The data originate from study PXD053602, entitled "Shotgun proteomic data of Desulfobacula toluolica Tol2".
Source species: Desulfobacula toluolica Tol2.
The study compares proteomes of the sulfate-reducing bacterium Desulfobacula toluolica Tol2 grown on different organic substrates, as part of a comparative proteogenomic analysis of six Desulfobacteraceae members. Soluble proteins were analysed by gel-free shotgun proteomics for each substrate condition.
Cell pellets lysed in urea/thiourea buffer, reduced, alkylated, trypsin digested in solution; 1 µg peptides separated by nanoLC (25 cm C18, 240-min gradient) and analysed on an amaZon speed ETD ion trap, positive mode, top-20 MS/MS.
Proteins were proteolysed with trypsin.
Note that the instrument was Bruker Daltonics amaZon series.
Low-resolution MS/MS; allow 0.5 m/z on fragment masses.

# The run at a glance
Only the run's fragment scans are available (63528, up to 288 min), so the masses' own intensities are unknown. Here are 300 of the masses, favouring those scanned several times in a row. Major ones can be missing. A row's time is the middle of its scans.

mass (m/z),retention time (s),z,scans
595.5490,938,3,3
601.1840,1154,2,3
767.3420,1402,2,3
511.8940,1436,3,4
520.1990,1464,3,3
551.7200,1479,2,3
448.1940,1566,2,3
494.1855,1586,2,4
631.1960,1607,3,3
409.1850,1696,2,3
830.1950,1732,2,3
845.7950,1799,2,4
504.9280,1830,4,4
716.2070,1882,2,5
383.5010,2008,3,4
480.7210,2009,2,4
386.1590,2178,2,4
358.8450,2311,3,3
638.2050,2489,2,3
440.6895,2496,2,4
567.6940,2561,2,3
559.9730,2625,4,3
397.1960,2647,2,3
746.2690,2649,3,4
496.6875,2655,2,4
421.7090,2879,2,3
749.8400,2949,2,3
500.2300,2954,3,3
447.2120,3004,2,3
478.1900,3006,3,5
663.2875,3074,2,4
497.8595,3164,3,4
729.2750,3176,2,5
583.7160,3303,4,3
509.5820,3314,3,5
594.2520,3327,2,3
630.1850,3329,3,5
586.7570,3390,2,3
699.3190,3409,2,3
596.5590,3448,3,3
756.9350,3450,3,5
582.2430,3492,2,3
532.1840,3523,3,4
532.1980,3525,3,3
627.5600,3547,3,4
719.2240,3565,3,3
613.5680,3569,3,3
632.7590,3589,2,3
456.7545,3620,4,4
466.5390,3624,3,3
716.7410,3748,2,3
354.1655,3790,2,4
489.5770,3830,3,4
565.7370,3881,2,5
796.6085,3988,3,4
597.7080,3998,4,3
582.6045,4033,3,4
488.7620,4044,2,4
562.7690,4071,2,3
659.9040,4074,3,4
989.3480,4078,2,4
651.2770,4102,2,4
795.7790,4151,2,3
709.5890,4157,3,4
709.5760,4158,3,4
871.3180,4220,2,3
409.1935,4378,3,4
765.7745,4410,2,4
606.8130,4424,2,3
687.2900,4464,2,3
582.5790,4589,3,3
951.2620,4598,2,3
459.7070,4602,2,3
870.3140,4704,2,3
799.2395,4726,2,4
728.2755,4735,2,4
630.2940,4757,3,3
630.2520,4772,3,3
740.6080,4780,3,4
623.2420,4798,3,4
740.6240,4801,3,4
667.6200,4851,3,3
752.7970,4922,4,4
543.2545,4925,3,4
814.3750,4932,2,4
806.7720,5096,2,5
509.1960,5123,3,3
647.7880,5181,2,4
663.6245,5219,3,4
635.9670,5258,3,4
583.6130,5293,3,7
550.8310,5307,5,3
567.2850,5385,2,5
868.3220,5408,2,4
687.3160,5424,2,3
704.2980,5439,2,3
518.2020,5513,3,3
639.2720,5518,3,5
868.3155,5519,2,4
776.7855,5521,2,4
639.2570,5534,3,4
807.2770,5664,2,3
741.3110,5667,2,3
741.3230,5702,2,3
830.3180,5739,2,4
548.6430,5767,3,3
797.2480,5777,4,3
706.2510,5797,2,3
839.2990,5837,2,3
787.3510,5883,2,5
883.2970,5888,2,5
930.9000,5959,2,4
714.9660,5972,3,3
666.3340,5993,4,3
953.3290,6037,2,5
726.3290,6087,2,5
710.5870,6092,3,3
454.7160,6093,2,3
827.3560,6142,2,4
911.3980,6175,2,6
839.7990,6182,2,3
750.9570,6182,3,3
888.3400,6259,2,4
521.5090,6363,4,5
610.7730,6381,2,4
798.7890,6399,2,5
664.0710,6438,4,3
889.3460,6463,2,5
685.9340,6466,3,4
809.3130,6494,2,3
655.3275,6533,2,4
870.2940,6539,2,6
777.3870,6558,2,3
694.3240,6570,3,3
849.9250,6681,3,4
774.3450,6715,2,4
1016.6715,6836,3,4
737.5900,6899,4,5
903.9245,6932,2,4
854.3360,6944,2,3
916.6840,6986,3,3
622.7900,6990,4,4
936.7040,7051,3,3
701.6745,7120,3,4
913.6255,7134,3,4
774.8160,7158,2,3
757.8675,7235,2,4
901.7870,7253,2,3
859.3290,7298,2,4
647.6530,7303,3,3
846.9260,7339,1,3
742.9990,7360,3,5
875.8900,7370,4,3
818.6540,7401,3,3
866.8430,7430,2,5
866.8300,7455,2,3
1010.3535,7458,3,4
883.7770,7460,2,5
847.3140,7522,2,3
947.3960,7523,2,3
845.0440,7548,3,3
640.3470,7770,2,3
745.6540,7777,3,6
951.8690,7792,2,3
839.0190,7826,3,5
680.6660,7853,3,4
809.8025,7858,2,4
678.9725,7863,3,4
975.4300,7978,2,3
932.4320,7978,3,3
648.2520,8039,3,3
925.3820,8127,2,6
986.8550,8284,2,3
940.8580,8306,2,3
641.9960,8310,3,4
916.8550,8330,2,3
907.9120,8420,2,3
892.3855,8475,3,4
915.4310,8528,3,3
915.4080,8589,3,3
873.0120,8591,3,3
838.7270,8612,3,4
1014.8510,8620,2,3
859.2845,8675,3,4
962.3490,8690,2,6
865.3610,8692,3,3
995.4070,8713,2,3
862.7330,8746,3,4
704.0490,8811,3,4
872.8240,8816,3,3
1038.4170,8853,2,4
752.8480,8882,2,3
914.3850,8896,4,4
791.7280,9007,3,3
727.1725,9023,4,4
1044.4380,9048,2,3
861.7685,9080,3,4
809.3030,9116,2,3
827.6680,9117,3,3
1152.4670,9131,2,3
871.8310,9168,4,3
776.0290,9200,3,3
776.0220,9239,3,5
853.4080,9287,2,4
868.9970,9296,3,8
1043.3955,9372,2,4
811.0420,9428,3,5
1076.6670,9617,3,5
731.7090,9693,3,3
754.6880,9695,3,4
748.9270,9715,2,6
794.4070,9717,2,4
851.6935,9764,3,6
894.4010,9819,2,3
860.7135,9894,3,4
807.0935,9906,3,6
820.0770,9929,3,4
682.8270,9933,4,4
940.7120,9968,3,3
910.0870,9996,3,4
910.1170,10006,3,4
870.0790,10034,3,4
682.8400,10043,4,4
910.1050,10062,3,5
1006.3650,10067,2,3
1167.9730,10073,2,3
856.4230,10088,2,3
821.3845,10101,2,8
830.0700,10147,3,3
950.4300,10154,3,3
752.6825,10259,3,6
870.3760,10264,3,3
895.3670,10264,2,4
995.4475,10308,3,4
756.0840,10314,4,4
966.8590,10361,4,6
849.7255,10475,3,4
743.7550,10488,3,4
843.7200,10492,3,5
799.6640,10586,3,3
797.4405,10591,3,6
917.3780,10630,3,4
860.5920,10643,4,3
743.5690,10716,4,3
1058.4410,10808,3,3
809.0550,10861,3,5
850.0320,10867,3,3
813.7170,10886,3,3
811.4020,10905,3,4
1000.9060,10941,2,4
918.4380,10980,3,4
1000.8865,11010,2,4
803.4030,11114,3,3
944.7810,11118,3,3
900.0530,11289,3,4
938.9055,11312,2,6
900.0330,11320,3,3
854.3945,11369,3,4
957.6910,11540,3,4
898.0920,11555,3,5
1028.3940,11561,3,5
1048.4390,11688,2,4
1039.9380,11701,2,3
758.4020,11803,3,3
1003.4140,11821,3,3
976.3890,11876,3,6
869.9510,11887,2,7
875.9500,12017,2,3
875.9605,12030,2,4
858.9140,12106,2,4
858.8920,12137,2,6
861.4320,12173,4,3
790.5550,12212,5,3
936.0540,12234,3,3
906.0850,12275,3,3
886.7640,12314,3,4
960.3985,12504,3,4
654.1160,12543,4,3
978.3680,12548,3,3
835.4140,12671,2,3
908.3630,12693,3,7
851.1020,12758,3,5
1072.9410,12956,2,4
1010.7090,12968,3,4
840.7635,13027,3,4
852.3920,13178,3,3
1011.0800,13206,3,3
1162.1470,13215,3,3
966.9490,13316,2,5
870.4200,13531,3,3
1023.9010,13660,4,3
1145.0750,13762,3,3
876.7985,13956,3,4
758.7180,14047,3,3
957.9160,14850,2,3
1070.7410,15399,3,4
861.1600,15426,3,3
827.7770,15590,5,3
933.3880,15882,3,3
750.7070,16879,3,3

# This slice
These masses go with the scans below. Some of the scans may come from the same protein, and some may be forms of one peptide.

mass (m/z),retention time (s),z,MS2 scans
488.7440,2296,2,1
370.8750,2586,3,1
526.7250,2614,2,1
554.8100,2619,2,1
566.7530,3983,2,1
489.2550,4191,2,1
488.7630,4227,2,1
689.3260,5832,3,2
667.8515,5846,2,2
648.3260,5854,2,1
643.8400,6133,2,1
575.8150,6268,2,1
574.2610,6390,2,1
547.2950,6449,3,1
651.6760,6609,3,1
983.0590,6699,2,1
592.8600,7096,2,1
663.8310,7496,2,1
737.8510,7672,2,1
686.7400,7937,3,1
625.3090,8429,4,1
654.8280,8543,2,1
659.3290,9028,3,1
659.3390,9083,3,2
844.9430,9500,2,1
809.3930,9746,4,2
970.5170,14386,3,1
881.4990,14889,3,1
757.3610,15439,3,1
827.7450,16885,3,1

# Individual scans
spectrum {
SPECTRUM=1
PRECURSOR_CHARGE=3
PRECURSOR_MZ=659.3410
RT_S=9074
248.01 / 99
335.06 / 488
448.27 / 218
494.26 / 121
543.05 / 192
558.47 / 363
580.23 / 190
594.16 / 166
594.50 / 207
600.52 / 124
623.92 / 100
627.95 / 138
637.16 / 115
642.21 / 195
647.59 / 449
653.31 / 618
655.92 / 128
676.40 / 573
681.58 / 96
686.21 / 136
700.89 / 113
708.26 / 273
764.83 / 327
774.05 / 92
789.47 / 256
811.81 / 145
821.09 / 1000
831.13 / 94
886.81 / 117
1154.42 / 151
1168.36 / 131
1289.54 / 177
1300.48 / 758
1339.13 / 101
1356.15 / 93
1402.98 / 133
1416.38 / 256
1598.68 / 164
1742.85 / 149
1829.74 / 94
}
Putative IDs:
#1 WKEIEWDEALDIISTK | 99%
From: PadB1: phenylacetyl-CoA:acceptor oxidoreductase, subunit B (padB1, K0N2N7)
Labelled peaks:
248.01	y2+
335.06	y3+
448.27	y4+
494.26	b7++
558.47	b8++
594.50	b9++
642.21	b10-NH3++ or b10-H2O++
653.31	p-H2O+++
676.40	y6+
686.21	b5+
708.26	b11++
764.83	b12++
789.47	y7+
821.09	b13++
831.13	y14++
886.81	y15-H2O++ or y15-NH3++
1300.48	b10+
1829.74	b15+

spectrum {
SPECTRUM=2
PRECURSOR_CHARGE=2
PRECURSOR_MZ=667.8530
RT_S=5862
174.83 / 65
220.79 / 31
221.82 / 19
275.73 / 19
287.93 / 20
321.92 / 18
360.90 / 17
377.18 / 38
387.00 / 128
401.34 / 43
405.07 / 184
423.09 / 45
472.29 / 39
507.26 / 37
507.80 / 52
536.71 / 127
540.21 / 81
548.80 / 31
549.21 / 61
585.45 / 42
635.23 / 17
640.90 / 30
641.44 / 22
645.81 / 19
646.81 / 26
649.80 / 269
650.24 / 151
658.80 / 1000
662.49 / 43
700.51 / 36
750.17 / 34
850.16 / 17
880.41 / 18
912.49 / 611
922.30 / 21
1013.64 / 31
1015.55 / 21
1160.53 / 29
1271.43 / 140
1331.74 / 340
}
Putative IDs:
#1 YGTTPDDLALIR | 99%
From: propanoyl-CoA C-acyltransferase (TOL2_C11420, K0NE83)
Labelled peaks:
287.93	y2+
401.34	y3+
405.07	b4-H2O+
423.09	b4+
472.29	y4+
507.26	y9++
548.80	y10-H2O++
585.45	y5+
635.23	b6+
658.80	p-H2O++
700.51	y6+
750.17	b7+
912.49	y8+
1013.64	y9+
1160.53	b11+

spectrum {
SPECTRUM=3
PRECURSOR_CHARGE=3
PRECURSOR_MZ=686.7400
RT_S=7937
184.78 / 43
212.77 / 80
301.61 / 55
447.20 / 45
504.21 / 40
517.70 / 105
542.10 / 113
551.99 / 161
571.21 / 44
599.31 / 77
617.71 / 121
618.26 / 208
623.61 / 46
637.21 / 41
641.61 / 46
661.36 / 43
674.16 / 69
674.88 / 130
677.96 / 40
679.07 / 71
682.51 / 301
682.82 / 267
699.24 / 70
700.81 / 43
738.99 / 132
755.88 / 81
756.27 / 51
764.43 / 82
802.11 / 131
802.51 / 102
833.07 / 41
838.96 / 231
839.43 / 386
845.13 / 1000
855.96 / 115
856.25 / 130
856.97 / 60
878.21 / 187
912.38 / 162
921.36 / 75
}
Putative IDs: unknown

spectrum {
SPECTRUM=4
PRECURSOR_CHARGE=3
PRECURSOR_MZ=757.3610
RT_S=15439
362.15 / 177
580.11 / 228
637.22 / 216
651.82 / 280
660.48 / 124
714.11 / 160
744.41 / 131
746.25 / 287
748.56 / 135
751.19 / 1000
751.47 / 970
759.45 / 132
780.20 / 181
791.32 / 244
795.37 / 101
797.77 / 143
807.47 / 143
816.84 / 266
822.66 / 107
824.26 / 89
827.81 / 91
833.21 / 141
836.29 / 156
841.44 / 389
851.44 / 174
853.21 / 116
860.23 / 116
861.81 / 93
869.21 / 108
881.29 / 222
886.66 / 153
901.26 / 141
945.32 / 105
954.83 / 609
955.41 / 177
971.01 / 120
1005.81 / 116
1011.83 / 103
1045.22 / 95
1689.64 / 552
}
Putative IDs:
#1 HWLAANMSGEAFLGFGAFNTK at M+1 | 85%
From: 6-oxocyclohex-1-ene-1-carbonyl-CoA hydratase (oah, K0NCL4)
Labelled peaks:
362.15	y3+
580.11	y5+
637.22	y6+
651.82	y12++
751.19	p-H2O+++
816.84	b15++
824.26	b7+
836.29	b16-H2O++
841.44	y8+
881.29	y17++ or b17++
945.32	b18-H2O++
954.83	b18++
1011.83	b19++
1689.64	b16+

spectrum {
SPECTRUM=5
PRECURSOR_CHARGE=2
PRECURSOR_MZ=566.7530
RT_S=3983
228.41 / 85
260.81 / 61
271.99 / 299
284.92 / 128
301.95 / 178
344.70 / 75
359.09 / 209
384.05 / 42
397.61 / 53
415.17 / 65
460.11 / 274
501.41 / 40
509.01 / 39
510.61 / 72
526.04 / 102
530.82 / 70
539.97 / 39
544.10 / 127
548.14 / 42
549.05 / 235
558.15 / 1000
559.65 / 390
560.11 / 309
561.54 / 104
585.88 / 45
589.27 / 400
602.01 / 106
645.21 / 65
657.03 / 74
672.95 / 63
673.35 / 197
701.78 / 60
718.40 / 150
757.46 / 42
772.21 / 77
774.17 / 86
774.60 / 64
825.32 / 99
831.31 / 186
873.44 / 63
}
Putative IDs:
#1 WDLEETSPR | 99%
From: Heat shock protein, Hsp 20 family (TOL2_C16830, K0N7A5)
Labelled peaks:
271.99	y2+
301.95	b2+
359.09	y3+
415.17	b3+
460.11	y4+
526.04	b4-H2O+
544.10	b4+
589.27	y5+
645.21	a5+
673.35	b5+
718.40	y6+
774.17	b6+
831.31	y7+

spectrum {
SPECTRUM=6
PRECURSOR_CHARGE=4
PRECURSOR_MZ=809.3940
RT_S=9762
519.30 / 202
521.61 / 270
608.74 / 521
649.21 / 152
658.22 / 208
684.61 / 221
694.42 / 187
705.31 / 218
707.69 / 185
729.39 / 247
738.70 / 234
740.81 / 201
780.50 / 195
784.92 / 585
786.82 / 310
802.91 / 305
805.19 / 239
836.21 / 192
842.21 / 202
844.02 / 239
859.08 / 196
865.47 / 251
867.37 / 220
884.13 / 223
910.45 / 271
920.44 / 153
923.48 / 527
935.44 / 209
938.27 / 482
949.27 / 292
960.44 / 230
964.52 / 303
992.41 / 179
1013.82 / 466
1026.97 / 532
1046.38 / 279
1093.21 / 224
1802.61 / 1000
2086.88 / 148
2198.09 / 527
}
Putative IDs:
#1 VPFSVISAHVFMVSQEMEPADKVEVSMIK | 99%
From: Conserved uncharacterized protein (TOL2_C02170, K0NHA8)
Labelled peaks:
519.30	b10++
608.74	y11++
649.21	b12-H2O++
658.22	b12++
707.69	b13++
738.70	y13++
802.91	y14++
805.19	y7+
844.02	b23+++
867.37	y15++
910.45	a9+ or y16++
920.44	b9-H2O+
935.44	y25+++
938.27	b9+
960.44	y17++
964.52	y26+++
992.41	b27+++
1013.82	y27+++
2198.09	y19+

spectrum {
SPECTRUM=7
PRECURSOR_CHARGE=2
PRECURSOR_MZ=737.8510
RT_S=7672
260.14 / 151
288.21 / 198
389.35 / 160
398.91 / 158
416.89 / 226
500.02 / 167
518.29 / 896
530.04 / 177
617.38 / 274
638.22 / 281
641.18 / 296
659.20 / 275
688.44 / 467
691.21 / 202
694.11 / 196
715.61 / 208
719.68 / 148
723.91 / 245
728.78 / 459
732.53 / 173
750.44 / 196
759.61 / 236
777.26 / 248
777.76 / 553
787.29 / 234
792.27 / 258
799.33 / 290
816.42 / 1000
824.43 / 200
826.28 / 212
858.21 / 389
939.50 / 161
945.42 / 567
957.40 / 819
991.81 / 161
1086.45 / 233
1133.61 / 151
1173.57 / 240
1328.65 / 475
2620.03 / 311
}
Putative IDs:
#1 N(+0.98)GEDLEQAVEELK | 90%
From: Fumarate reductase flavoprotein subunit (frdA1, K0NH45)
Labelled peaks:
260.14	y2+
389.35	y3+
518.29	y4+
530.04	y9++ or b5+
617.38	y5+
641.18	b6-H2O+
659.20	b6+
688.44	y6+
728.78	p-H2O++
787.29	b7+
799.33	y7-NH3+
816.42	y7+
858.21	b8+
939.50	b9-H2O+
945.42	y8+
957.40	b9+
1086.45	b10+
1173.57	y10+
1328.65	b12+

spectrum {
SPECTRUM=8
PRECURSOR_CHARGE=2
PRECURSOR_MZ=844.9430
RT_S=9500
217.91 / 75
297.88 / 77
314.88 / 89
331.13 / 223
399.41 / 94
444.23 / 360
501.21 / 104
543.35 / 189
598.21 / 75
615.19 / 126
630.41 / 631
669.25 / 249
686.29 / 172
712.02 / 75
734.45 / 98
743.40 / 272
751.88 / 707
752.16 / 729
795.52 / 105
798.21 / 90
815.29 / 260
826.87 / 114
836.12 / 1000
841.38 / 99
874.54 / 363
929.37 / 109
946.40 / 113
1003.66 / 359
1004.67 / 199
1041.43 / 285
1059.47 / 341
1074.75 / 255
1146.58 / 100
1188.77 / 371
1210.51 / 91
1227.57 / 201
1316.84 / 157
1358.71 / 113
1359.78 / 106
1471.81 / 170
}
Putative IDs:
#1 VSWQNAEMLSVLLAK | 99%
From: PyrH: uridylate kinase (Uridine monophosphate kinase) (pyrH, K0NBW4)
Labelled peaks:
217.91	y2+
331.13	y3+
444.23	y4+
501.21	b4+
543.35	y5+
598.21	b5-NH3+
615.19	b5+
630.41	y6+
669.25	b6-NH3+
686.29	b6+
743.40	y7+
752.16	y13++
795.52	y14++
798.21	b7-NH3+
815.29	b7+
836.12	p-H2O++
874.54	y8+
929.37	b8-NH3+
946.40	b8+
1003.66	y9+
1004.67	y9+ isotope
1041.43	b9-H2O+
1059.47	b9+
1074.75	y10+
1146.58	b10+
1188.77	y11+
1227.57	b11-H2O+
1316.84	y12+
1358.71	b12+
1359.78	b12+ isotope
1471.81	b13+

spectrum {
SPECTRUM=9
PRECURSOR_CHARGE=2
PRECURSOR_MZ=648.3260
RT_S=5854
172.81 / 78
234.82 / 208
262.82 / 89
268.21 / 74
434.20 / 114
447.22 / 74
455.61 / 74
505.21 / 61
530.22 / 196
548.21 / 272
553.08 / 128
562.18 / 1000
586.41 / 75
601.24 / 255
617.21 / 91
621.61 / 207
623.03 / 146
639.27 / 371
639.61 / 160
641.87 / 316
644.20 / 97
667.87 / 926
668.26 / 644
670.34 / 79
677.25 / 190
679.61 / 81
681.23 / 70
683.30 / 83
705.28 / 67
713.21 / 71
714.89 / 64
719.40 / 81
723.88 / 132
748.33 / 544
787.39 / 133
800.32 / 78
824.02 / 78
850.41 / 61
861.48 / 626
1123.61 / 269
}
Putative IDs:
#1 TAN(+0.98)FLANEMGVK | 85%
#2 TANFLANEMGVK at M+1 | 5%
From: AMP-dependent synthetase and ligase (TOL2_C18220, K0NJC9)
Labelled peaks (best match):
434.20	y4+
505.21	y9++
530.22	b5-H2O+
548.21	b5+
562.18	y10++
601.24	b6-H2O+
639.27	p-H2O++
677.25	y6+
705.28	a7+
748.33	y7+
861.48	y8+
1123.61	y10+

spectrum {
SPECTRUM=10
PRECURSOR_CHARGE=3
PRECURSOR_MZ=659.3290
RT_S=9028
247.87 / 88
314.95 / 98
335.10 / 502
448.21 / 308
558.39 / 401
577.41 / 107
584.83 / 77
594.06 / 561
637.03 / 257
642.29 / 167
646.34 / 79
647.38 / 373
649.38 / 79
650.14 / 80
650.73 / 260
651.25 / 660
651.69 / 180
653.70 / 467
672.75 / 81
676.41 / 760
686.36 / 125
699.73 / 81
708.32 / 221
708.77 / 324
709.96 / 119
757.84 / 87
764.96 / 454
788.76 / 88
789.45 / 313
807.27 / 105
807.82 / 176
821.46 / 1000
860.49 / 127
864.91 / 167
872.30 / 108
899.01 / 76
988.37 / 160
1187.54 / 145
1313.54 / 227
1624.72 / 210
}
Same precursor as scan 1. The peaks in common include that scan's b8++, b9++, b12++, b13++, y3+, y4+, y6+ and y7+.
Putative IDs:
#1 WKEIEWDEALDIISTK | 99%
From: PadB1: phenylacetyl-CoA:acceptor oxidoreductase, subunit B (padB1, K0N2N7)
Labelled peaks:
335.10	y3+
448.21	y4+
558.39	b8++
594.06	b9++
637.03	y11-H2O++
642.29	b10-NH3++ or b10-H2O++
651.25	b10++
653.70	p-H2O+++
676.41	y6+
686.36	b5+
699.73	b11-H2O++ or b11-NH3++
708.77	b11++
757.84	y13-H2O++
764.96	b12++
789.45	y7+
821.46	b13++
860.49	y8+
864.91	b14++
872.30	b6+
1187.54	b9+

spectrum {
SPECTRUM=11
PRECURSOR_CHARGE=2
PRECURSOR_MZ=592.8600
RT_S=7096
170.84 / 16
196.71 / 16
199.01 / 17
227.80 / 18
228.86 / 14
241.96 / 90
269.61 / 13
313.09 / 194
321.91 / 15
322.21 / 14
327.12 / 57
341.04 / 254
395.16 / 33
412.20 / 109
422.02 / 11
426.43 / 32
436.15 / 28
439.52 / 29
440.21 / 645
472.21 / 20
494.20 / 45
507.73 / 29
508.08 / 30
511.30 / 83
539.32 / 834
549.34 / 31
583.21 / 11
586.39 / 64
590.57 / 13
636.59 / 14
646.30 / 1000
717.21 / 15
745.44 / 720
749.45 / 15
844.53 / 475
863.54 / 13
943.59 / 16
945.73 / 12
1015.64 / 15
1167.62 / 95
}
Putative IDs:
#1 LGAVVVPLNFR | 99%
From: AMP-dependent synthetase and ligase (TOL2_C18220, K0NJC9)
Labelled peaks:
241.96	b3+
313.09	a4+
341.04	b4+
412.20	a5+
436.15	y3+
440.21	b5+
508.08	y9++
511.30	a6+
539.32	b6+
549.34	y4+
646.30	y5+
745.44	y6+
749.45	b8+
844.53	y7+

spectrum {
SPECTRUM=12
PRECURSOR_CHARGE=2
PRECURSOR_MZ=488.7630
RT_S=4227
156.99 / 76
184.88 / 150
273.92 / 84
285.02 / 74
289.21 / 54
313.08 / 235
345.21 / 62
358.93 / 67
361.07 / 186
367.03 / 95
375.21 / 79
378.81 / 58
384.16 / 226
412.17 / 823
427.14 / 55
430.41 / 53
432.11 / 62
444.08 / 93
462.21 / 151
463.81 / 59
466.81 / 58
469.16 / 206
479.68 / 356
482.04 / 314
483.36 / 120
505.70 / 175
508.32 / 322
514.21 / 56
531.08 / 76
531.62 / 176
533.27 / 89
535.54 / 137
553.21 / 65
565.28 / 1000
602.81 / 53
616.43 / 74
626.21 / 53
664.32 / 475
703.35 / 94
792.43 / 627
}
Putative IDs:
#1 SWAVSALSR | 60%
From: Conserved uncharacterized protein, possibly involved in regulation of phenolics degradation (TOL2_C07360, K0N468), if the peptide is right
Labelled peaks:
156.99	y1-H2O+
273.92	b2+
345.21	b3+
375.21	y3+
444.08	b4+
479.68	p-H2O++
531.08	b5+
533.27	y5+
703.35	y7+

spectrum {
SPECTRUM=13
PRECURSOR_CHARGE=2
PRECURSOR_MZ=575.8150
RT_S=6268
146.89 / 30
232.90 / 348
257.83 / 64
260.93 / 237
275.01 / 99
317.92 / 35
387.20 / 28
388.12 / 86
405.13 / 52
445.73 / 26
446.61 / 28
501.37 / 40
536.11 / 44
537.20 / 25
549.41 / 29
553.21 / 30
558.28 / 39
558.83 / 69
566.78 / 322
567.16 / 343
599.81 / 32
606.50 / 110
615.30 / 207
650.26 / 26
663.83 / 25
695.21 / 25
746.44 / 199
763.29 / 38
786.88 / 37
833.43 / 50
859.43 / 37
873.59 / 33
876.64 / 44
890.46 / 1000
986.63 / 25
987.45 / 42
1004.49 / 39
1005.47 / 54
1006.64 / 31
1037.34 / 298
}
Putative IDs:
#1 LFGSMNLLQK | 99%
From: Heat shock protein, Hsp 20 family (TOL2_C16830, K0N7A5)
Labelled peaks:
146.89	y1+
232.90	a2+
260.93	b2+
275.01	y2+
317.92	b3+
387.20	b4-H2O+
388.12	y3+
405.13	b4+
445.73	y8++
501.37	y4+
536.11	b5+
567.16	p-H2O++
615.30	y5+
650.26	b6+
746.44	y6+
763.29	b7+
833.43	y7+
859.43	b8-NH3+
890.46	y8+
986.63	b9-H2O+
987.45	b9-NH3+
1004.49	b9+
1037.34	y9+

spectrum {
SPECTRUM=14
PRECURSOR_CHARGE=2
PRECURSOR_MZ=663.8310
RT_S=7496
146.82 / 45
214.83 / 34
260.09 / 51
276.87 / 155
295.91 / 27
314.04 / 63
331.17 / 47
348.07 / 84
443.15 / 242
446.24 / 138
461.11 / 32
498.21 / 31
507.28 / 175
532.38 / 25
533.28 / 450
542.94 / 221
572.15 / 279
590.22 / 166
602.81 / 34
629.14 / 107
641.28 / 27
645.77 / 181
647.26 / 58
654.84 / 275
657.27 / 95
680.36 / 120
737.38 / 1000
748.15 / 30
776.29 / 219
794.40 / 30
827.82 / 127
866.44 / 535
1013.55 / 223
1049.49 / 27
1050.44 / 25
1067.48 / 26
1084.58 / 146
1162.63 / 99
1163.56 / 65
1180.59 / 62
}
Putative IDs:
#1 ELAFEGFSDALK | 99%
From: propanoyl-CoA C-acyltransferase (TOL2_C11420, K0NE83)
Labelled peaks:
260.09	y2+
314.04	b3+
331.17	y3+
443.15	b4-H2O+
446.24	y4+
461.11	b4+
498.21	y9-H2O++
507.28	y9++
533.28	y5+
542.94	y10++
572.15	b5-H2O+
590.22	b5+
629.14	b6-H2O+
647.26	b6+
654.84	p-H2O++
680.36	y6+
737.38	y7+
776.29	b7-H2O+
794.40	b7+
866.44	y8+
1013.55	y9+
1049.49	b10-H2O+
1084.58	y10+
1162.63	b11-H2O+

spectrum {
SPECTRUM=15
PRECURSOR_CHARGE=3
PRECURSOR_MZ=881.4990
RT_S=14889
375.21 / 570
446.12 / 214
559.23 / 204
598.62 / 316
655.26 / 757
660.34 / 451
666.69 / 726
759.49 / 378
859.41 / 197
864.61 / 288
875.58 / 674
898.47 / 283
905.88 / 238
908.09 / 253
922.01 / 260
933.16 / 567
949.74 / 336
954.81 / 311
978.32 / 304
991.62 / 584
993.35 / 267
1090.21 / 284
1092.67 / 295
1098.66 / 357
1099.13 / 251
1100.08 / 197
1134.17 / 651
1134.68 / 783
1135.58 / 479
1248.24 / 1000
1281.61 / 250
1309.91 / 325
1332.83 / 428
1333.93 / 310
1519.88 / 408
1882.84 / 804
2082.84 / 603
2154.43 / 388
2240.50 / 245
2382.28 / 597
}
Putative IDs:
#1 NALKEVEEILGIPIYSIVTIADIK at M+1 | 99%
From: Orotate phosphoribosyltransferase (pyrE, K0NCB7)
Labelled peaks:
375.21	y3+
446.12	y4+
559.23	y5+
598.62	b11++
655.26	b6+ or b12++
660.34	y6+
666.69	y12++
759.49	y7+
875.58	p-H2O+++
933.16	b17-H2O++
991.62	b18++
1098.66	b20++
1134.17	b21++
1248.24	b23++
1309.91	b12+
1332.83	y12+
1333.93	y12+ isotope
1519.88	b14+
1882.84	b17+
2382.28	b22+

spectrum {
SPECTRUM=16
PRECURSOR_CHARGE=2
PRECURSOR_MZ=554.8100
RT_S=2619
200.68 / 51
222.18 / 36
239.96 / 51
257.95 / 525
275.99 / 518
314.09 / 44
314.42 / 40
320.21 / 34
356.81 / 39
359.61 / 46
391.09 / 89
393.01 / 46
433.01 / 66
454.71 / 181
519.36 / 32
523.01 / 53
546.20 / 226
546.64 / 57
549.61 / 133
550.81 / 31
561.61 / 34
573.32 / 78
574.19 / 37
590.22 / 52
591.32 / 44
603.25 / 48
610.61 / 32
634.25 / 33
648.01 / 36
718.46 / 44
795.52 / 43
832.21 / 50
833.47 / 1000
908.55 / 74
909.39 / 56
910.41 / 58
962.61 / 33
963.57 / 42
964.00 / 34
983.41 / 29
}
Putative IDs:
#1 SLIYLKDEK | 98%
From: PyrH: uridylate kinase (Uridine monophosphate kinase) (pyrH, K0NBW4)
Labelled peaks:
257.95	y2-H2O+
275.99	y2+
314.09	b3+
391.09	y3+
454.71	y7++
519.36	y4+
590.22	b5+
718.46	b6+
795.52	y6+
833.47	b7+
908.55	y7+
962.61	b8+

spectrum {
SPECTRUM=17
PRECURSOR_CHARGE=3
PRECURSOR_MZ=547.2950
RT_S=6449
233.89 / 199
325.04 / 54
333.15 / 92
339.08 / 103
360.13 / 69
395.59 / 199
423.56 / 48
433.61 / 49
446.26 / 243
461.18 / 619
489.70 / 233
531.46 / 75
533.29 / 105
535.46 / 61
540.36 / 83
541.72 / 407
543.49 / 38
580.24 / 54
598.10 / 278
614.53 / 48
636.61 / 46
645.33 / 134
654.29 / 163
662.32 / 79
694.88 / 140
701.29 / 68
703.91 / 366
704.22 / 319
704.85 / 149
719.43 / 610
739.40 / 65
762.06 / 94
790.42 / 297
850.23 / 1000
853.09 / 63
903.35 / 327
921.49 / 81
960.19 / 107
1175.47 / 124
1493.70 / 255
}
Putative IDs:
#1 LHIDTPLMGESLVSK | 99%
From: PyrH: uridylate kinase (Uridine monophosphate kinase) (pyrH, K0NBW4)
Labelled peaks:
333.15	y3+
339.08	b6++
360.13	y7++
395.59	b7++
446.26	y4+
461.18	b8++ or b4-H2O+
489.70	b9++
533.29	y5+
580.24	b5+
598.10	b11++
645.33	y6-NH3+ or b12-H2O++
654.29	b12++
662.32	y6+
694.88	b13-H2O++
701.29	y7-H2O+
703.91	b13++
719.43	y7+
790.42	b7+
850.23	y8+
903.35	b8-H2O+
921.49	b8+
1493.70	b14+

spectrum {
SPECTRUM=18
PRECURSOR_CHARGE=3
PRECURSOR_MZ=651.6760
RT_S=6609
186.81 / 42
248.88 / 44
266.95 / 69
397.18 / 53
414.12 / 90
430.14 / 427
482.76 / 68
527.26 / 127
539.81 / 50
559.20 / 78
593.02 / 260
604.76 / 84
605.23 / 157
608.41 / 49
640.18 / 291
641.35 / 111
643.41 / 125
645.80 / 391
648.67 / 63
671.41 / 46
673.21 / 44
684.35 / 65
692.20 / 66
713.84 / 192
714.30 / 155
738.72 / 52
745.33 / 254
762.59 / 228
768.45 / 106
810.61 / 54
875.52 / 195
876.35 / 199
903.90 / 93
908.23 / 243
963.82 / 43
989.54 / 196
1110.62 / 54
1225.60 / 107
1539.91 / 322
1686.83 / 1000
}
Putative IDs:
#1 HEFIIKPVLMSVEPGEK | 99%
From: Conserved uncharacterized protein (TOL2_C02170, K0NHA8)
Labelled peaks:
248.88	b2-H2O+
266.95	b2+
414.12	b3+
430.14	y4+
482.76	b8++
527.26	b4+
539.81	b9++
559.20	y5+
593.02	y11++
605.23	b10++
640.18	b5+ or y6-H2O+
645.80	p-H2O+++
713.84	y13++
745.33	y7+
762.59	b13++
768.45	b6+
876.35	y8+
903.90	b16++
908.23	y16++
989.54	y9+
1539.91	y14+
1686.83	y15+

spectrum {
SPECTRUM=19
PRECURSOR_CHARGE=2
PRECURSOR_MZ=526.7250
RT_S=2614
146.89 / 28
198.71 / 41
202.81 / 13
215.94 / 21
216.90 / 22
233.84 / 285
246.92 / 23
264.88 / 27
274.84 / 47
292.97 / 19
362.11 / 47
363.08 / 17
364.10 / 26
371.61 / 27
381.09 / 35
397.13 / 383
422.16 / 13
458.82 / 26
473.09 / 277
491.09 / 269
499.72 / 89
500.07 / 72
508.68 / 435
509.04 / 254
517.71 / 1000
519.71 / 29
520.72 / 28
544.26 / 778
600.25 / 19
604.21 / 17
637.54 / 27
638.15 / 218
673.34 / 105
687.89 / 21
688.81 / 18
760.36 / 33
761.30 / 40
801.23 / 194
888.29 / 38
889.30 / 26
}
Putative IDs:
#1 EYSEFYSK | 95%
From: 6-oxocyclohex-1-ene-1-carbonyl-CoA hydratase (oah, K0NCL4)
Labelled peaks:
146.89	y1+
215.94	y2-H2O+
233.84	y2+
274.84	b2-H2O+
292.97	b2+
362.11	b3-H2O+
397.13	y3+
491.09	b4-H2O+
509.04	b4+
517.71	p-H2O++
544.26	y4+
638.15	b5-H2O+
673.34	y5+
760.36	y6+
801.23	b6-H2O+
888.29	b7-H2O+
889.30	b7-H2O+ isotope

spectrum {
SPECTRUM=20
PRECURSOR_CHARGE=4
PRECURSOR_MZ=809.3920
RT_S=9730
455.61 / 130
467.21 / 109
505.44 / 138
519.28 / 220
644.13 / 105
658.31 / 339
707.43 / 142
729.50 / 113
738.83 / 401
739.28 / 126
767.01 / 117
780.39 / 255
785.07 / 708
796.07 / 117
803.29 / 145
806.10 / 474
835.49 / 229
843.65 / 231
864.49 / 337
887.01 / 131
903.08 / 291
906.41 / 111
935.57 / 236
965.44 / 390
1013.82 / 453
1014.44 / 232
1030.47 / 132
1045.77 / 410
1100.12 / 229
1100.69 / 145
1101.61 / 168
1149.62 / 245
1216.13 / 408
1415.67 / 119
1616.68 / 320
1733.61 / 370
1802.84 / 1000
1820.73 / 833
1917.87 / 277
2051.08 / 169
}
Same precursor as scan 6. The peaks in common include that scan's b10++, b12++, b23+++, y13++, y14++, y25+++ and y27+++.
Putative IDs:
#1 VPFSVISAHVFMVSQEMEPADKVEVSMIK | 99%
From: Conserved uncharacterized protein (TOL2_C02170, K0NHA8)
Labelled peaks:
467.21	y8++
519.28	b10++
658.31	b12++
738.83	y13++
803.29	y14++
843.65	b23+++
887.01	b24+++
935.57	y25+++
1013.82	y27+++
1030.47	y9-H2O+ or b28+++
1045.77	y28+++
1101.61	y10-H2O+
1733.61	y15+
1820.73	y16+
2051.08	y18+

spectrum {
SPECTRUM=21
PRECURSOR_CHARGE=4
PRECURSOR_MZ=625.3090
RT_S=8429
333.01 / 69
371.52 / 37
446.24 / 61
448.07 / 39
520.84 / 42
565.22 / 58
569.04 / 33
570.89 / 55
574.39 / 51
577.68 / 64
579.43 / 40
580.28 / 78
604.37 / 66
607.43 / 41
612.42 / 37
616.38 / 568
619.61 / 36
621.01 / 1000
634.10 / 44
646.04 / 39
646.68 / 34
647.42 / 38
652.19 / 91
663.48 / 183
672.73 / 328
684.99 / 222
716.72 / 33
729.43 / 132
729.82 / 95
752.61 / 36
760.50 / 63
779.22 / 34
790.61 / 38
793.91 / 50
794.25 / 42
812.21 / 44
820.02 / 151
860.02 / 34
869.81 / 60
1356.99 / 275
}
Putative IDs:
#1 QHQANADFELLDKEVNTVIWK | 99%
From: 6-oxocyclohex-1-ene-1-carbonyl-CoA hydratase (oah, K0NCL4)
Labelled peaks:
333.01	y2+
446.24	y3+
577.68	b10++
579.43	b5+
607.43	y10-H2O++
616.38	y10++
621.01	p-H2O++++
652.19	b17+++
672.73	y11++
684.99	b18+++
729.43	y12++
760.50	y6+
793.91	y13++
820.02	b14++
869.81	b15++

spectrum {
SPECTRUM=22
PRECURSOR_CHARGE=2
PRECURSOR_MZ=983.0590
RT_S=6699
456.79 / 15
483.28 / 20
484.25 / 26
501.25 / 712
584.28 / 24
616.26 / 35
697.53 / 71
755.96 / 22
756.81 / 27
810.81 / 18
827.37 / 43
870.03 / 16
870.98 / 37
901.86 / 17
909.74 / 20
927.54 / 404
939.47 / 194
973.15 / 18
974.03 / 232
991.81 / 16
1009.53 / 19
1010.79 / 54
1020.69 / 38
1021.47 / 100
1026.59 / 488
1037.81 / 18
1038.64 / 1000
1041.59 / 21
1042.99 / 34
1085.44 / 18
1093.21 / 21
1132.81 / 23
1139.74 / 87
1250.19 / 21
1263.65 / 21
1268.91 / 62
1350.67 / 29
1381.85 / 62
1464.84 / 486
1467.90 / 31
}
Putative IDs:
#1 IINDKLEIVPLTDPGTVK | 99%
From: Conserved uncharacterized protein (TOL2_C02170, K0NHA8)
Labelled peaks:
483.28	y5-H2O+
484.25	y5-NH3+
501.25	y5+
584.28	b5+
616.26	y6+
697.53	b6+
927.54	y9+
939.47	b8+
974.03	p-H2O++
1020.69	b9-H2O+
1021.47	b9-NH3+
1026.59	y10+
1038.64	b9+
1139.74	y11+
1268.91	y12+
1381.85	y13+
1464.84	b13+

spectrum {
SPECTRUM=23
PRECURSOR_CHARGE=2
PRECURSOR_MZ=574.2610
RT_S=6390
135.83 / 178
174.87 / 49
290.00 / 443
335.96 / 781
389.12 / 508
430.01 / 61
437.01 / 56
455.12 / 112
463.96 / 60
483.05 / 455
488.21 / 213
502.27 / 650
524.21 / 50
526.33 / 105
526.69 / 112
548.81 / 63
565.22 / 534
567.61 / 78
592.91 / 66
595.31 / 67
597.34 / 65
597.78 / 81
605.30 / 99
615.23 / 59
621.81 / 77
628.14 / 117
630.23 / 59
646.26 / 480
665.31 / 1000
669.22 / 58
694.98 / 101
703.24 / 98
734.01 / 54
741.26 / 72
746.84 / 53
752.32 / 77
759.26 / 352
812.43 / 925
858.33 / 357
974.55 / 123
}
Putative IDs:
#1 DGYFYIVDR | 99%
From: AMP-dependent synthetase and ligase (TOL2_C18220, K0NJC9)
Labelled peaks:
135.83	imm. Y
290.00	y2+
335.96	b3+
389.12	y3+
455.12	a4+
483.05	b4+
488.21	y7++
502.27	y4+
565.22	p-H2O++
628.14	b5-H2O+
646.26	b5+
665.31	y5+
741.26	b6-H2O+
759.26	b6+
812.43	y6+
858.33	b7+

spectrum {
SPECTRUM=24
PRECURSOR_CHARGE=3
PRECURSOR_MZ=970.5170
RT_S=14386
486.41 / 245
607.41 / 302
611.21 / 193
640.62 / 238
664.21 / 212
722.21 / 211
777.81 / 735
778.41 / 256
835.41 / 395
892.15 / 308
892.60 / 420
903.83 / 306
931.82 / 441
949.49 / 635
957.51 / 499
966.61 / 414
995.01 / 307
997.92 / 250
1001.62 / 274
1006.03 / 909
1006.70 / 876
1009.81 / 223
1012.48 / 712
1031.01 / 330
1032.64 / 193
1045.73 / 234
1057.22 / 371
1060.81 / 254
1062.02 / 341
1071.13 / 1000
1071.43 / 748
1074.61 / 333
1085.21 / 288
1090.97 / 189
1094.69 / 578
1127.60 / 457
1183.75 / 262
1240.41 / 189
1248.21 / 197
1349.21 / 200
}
Putative IDs:
#1 ISVDELIELDLDDLIIERPILTMLK | 90%
From: PyrH: uridylate kinase (Uridine monophosphate kinase) (pyrH, K0NBW4)
Labelled peaks:
486.41	y8++
607.41	y10++
664.21	y11++
777.81	y13++
835.41	y14++
892.15	y15++
949.49	y16++
1006.03	y17++
1012.48	b9+
1127.60	b10+ or y19++
1183.75	y20++
1248.21	y21++

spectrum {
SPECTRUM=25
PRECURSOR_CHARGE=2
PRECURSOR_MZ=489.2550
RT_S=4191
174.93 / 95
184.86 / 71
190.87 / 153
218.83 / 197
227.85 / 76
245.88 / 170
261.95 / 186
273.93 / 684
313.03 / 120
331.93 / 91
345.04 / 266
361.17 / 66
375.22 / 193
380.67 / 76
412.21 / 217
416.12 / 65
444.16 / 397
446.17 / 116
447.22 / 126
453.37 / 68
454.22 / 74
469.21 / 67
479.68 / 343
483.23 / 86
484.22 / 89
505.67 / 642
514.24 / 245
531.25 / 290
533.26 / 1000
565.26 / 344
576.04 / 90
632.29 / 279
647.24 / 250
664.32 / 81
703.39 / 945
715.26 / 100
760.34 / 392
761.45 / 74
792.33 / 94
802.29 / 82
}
Putative IDs:
#1 SWAVSALSR at M+1 | 99%
From: Conserved uncharacterized protein, possibly involved in regulation of phenolics degradation (TOL2_C07360, K0N468)
Labelled peaks:
174.93	y1+
245.88	a2+
261.95	y2+
273.93	b2+
345.04	b3+
375.22	y3+
416.12	a4+
444.16	b4+
446.17	y4+
479.68	p-H2O++
531.25	b5+
533.26	y5+
632.29	y6+
703.39	y7+
715.26	b7+
802.29	b8+

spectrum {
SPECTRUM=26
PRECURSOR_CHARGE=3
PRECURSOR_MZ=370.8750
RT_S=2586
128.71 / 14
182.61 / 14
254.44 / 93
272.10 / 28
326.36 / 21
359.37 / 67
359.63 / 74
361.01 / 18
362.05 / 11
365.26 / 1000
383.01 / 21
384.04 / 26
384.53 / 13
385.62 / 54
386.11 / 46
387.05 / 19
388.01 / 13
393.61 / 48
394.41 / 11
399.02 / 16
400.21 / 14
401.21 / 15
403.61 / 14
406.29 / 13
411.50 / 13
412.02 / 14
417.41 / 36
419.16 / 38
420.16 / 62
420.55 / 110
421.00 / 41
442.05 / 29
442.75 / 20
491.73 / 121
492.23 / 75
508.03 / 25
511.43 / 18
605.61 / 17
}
Putative IDs:
#1 KVLFDHVPR | 50%
From: AMP-dependent synthetase and ligase (TOL2_C18220, K0NJC9), if the peptide is right
Labelled peaks:
254.44	y4++
272.10	y2+
365.26	p-H2O+++
385.62	y6++
420.55	b7++
491.73	y8++

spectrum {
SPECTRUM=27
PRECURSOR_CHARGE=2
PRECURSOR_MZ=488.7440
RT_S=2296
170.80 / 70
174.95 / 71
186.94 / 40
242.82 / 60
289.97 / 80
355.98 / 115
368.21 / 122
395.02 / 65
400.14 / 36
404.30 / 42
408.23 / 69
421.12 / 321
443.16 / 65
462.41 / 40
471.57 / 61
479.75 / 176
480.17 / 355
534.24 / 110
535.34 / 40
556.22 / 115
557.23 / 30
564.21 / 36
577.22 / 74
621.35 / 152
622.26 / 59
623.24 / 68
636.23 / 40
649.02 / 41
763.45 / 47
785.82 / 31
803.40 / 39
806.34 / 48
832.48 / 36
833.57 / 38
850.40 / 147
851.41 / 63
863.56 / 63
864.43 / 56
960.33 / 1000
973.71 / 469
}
Putative IDs:
#1 IGGQSIMDR | 99%
From: PyrH: uridylate kinase (Uridine monophosphate kinase) (pyrH, K0NBW4)
Labelled peaks:
174.95	y1+
289.97	y2+
355.98	b4+
421.12	y3+
443.16	b5+
479.75	p-H2O++
534.24	y4+
535.34	y4+ isotope
556.22	b6+
557.23	b6+ isotope
621.35	y5+
622.26	y5+ isotope
806.34	y7+

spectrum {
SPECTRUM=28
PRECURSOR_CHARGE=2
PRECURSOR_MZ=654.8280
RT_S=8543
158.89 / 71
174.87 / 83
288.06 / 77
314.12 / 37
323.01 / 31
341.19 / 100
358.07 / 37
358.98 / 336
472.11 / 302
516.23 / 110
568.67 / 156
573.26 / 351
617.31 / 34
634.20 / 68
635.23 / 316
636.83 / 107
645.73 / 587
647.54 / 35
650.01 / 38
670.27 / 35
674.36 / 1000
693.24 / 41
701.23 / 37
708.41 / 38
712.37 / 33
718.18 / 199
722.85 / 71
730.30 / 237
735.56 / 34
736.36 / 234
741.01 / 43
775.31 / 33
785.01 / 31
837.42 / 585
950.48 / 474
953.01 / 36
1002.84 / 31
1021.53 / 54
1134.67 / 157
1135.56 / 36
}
Putative IDs:
#1 DGWLYTGDLLR | 99%
From: AMP-dependent synthetase and ligase (TOL2_C18220, K0NJC9)
Labelled peaks:
158.89	imm. W
174.87	y1+
288.06	y2+
341.19	b3-H2O+
358.98	b3+
472.11	b4+
516.23	y4+
568.67	y9++
573.26	y5+
617.31	b5-H2O+
635.23	b5+
645.73	p-H2O++
674.36	y6+
708.41	a6+
718.18	b6-H2O+
736.36	b6+
775.31	b7-H2O+
837.42	y7+
950.48	y8+
1021.53	b9+
1134.67	b10+
1135.56	b10+ isotope

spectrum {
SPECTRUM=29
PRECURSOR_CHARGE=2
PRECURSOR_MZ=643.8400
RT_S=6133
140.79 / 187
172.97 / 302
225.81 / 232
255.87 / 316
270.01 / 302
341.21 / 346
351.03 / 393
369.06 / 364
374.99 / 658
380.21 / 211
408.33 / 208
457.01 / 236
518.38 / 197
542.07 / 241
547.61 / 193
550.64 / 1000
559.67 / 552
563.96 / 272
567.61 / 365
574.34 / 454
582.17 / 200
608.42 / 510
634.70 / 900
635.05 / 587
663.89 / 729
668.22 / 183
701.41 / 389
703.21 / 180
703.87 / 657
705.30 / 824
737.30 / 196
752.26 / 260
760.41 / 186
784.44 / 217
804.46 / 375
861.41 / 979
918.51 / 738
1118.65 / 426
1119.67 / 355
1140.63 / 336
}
Putative IDs:
#1 APSIGGVMAQLDK | 99%
From: Flavoprotein associated with putative oxidoreductase TOL2_11570 (TOL2_C11580, K0NKR0)
Labelled peaks:
255.87	b3+
341.21	a4+
369.06	b4+
374.99	y3+
408.33	b5-H2O+
559.67	y11++
574.34	y5+
582.17	b7+
608.42	y12++
634.70	p-H2O++
705.30	y6+
784.44	b9+
804.46	y7+
861.41	y8+
918.51	y9+
1118.65	y11+
1119.67	y11+ isotope
1140.63	b12+

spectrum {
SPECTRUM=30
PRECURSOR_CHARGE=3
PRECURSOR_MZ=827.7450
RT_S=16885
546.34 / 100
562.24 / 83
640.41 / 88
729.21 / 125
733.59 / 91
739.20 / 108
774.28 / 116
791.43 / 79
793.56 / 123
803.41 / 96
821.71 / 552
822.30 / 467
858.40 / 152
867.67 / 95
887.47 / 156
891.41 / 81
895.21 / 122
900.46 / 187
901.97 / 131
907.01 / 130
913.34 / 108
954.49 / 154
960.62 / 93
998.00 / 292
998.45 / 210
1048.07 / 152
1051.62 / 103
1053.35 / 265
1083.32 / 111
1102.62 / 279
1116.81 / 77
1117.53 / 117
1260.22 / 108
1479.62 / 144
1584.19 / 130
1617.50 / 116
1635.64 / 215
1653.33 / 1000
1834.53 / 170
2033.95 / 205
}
Putative IDs:
#1 (-17.03)-QHQANADFELLDKEVNTVIWK | 90%
From: 6-oxocyclohex-1-ene-1-carbonyl-CoA hydratase (oah, K0NCL4)
Labelled peaks:
562.24	b5+
729.21	y12++
821.71	p-H2O+++
867.67	y14++
895.21	b8+
1053.35	y18++
1116.81	y9+
1117.53	y19++
2033.95	y17+

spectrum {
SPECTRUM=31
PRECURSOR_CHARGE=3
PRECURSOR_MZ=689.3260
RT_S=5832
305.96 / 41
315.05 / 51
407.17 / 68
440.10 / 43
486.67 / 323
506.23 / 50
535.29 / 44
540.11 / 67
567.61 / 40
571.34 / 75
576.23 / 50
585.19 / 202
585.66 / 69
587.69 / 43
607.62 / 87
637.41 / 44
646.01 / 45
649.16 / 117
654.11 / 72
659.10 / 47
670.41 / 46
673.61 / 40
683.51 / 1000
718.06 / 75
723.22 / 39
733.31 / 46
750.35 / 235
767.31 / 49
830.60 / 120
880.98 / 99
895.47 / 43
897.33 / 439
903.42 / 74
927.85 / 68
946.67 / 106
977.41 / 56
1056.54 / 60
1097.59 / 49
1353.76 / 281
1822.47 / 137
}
Putative IDs:
#1 IMEDDPNKILFTNQTMR | 99%
From: PadB1: phenylacetyl-CoA:acceptor oxidoreductase, subunit B (padB1, K0N2N7)
Labelled peaks:
305.96	y2+
407.17	y3+
506.23	y8++
535.29	y4+
585.19	b10++
649.16	y5+
659.10	b11++
733.31	y6-NH3+
750.35	y6+
830.60	b14++
880.98	b15++
897.33	y7+
946.67	b16++
977.41	y16++
1056.54	b9+

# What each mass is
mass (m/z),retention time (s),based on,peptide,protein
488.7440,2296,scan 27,IGGQSIMDR,pyrH
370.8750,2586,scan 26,KVLFDHVPR (uncertain),"AMP-dependent synthetase and ligase (K0NJC9), if the peptide is right"
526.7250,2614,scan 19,EYSEFYSK,oah
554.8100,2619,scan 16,SLIYLKDEK,pyrH
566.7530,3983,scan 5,WDLEETSPR,"Heat shock protein, Hsp 20 family (K0N7A5)"
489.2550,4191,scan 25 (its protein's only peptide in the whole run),SWAVSALSR at M+1,"Conserved uncharacterized protein, possibly involved in regulation of phenolics degradation (K0N468) (rests on one peptide)"
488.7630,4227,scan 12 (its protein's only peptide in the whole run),SWAVSALSR (uncertain),"Conserved uncharacterized protein, possibly involved in regulation of phenolics degradation (K0N468), if the peptide is right (rests on one peptide)"
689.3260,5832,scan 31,IMEDDPNKILFTNQTMR,padB1
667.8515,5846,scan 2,YGTTPDDLALIR,propanoyl-CoA C-acyltransferase (K0NE83)
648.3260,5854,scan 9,TAN(+0.98)FLANEMGVK,AMP-dependent synthetase and ligase (K0NJC9)
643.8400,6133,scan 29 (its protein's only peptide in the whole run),APSIGGVMAQLDK,Flavoprotein associated with putative oxidoreductase TOL2_11570 (K0NKR0) (rests on one peptide)
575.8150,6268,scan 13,LFGSMNLLQK,"Heat shock protein, Hsp 20 family (K0N7A5)"
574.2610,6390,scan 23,DGYFYIVDR,AMP-dependent synthetase and ligase (K0NJC9)
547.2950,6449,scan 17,LHIDTPLMGESLVSK,pyrH
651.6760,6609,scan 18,HEFIIKPVLMSVEPGEK,Conserved uncharacterized protein (K0NHA8)
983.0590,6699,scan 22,IINDKLEIVPLTDPGTVK,Conserved uncharacterized protein (K0NHA8)
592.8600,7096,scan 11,LGAVVVPLNFR,AMP-dependent synthetase and ligase (K0NJC9)
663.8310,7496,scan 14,ELAFEGFSDALK,propanoyl-CoA C-acyltransferase (K0NE83)
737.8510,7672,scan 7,N(+0.98)GEDLEQAVEELK,frdA1
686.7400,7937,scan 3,unknown,-
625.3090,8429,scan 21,QHQANADFELLDKEVNTVIWK,oah
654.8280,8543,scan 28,DGWLYTGDLLR,AMP-dependent synthetase and ligase (K0NJC9)
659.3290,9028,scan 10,WKEIEWDEALDIISTK,padB1
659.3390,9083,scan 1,WKEIEWDEALDIISTK,padB1
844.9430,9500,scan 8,VSWQNAEMLSVLLAK,pyrH
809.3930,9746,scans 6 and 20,VPFSVISAHVFMVSQEMEPADKVEVSMIK,Conserved uncharacterized protein (K0NHA8)
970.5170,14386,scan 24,ISVDELIELDLDDLIIERPILTMLK,pyrH
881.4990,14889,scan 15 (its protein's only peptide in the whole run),NALKEVEEILGIPIYSIVTIADIK at M+1,pyrE (rests on one peptide)
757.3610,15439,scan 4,HWLAANMSGEAFLGFGAFNTK at M+1,oah
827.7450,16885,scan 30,(-17.03)-QHQANADFELLDKEVNTVIWK,oah

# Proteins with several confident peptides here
- Scans 1, 10 and 31: 2 peptides of PadB1: phenylacetyl-CoA:acceptor oxidoreductase, subunit B (padB1, K0N2N7). These scans cover residues 90-105 and 109-125 of its 868 residues.
- Scans 2 and 14: 2 peptides of propanoyl-CoA C-acyltransferase (TOL2_C11420, K0NE83). These scans cover residues 24-35 and 156-167 of its 388 residues.
- Scans 4, 19, 21 and 30: 3 peptides of 6-oxocyclohex-1-ene-1-carbonyl-CoA hydratase (oah, K0NCL4). These scans cover residues 106-113, 268-288 and 321-341 of its 378 residues.
- Scans 5 and 13: 2 peptides of Heat shock protein, Hsp 20 family (TOL2_C16830, K0N7A5). These scans cover residues 11-20 and 30-38 of its 139 residues.
- Scans 6, 18, 20 and 22: 3 peptides of Conserved uncharacterized protein (TOL2_C02170, K0NHA8). These scans cover residues 30-75 and 161-178 of its 263 residues.
- Scans 8, 16, 17, 24 and 27: 5 peptides of PyrH: uridylate kinase (Uridine monophosphate kinase) (pyrH, K0NBW4). These scans cover residues 14-28, 51-59, 113-127, 192-200 and 223-247 of its 282 residues.
- Scans 9, 11, 23 and 28: 4 peptides of AMP-dependent synthetase and ligase (TOL2_C18220, K0NJC9). These scans cover residues 45-56, 81-91, 393-403 and 407-415 of its 526 residues. Scan 26 may belong here too.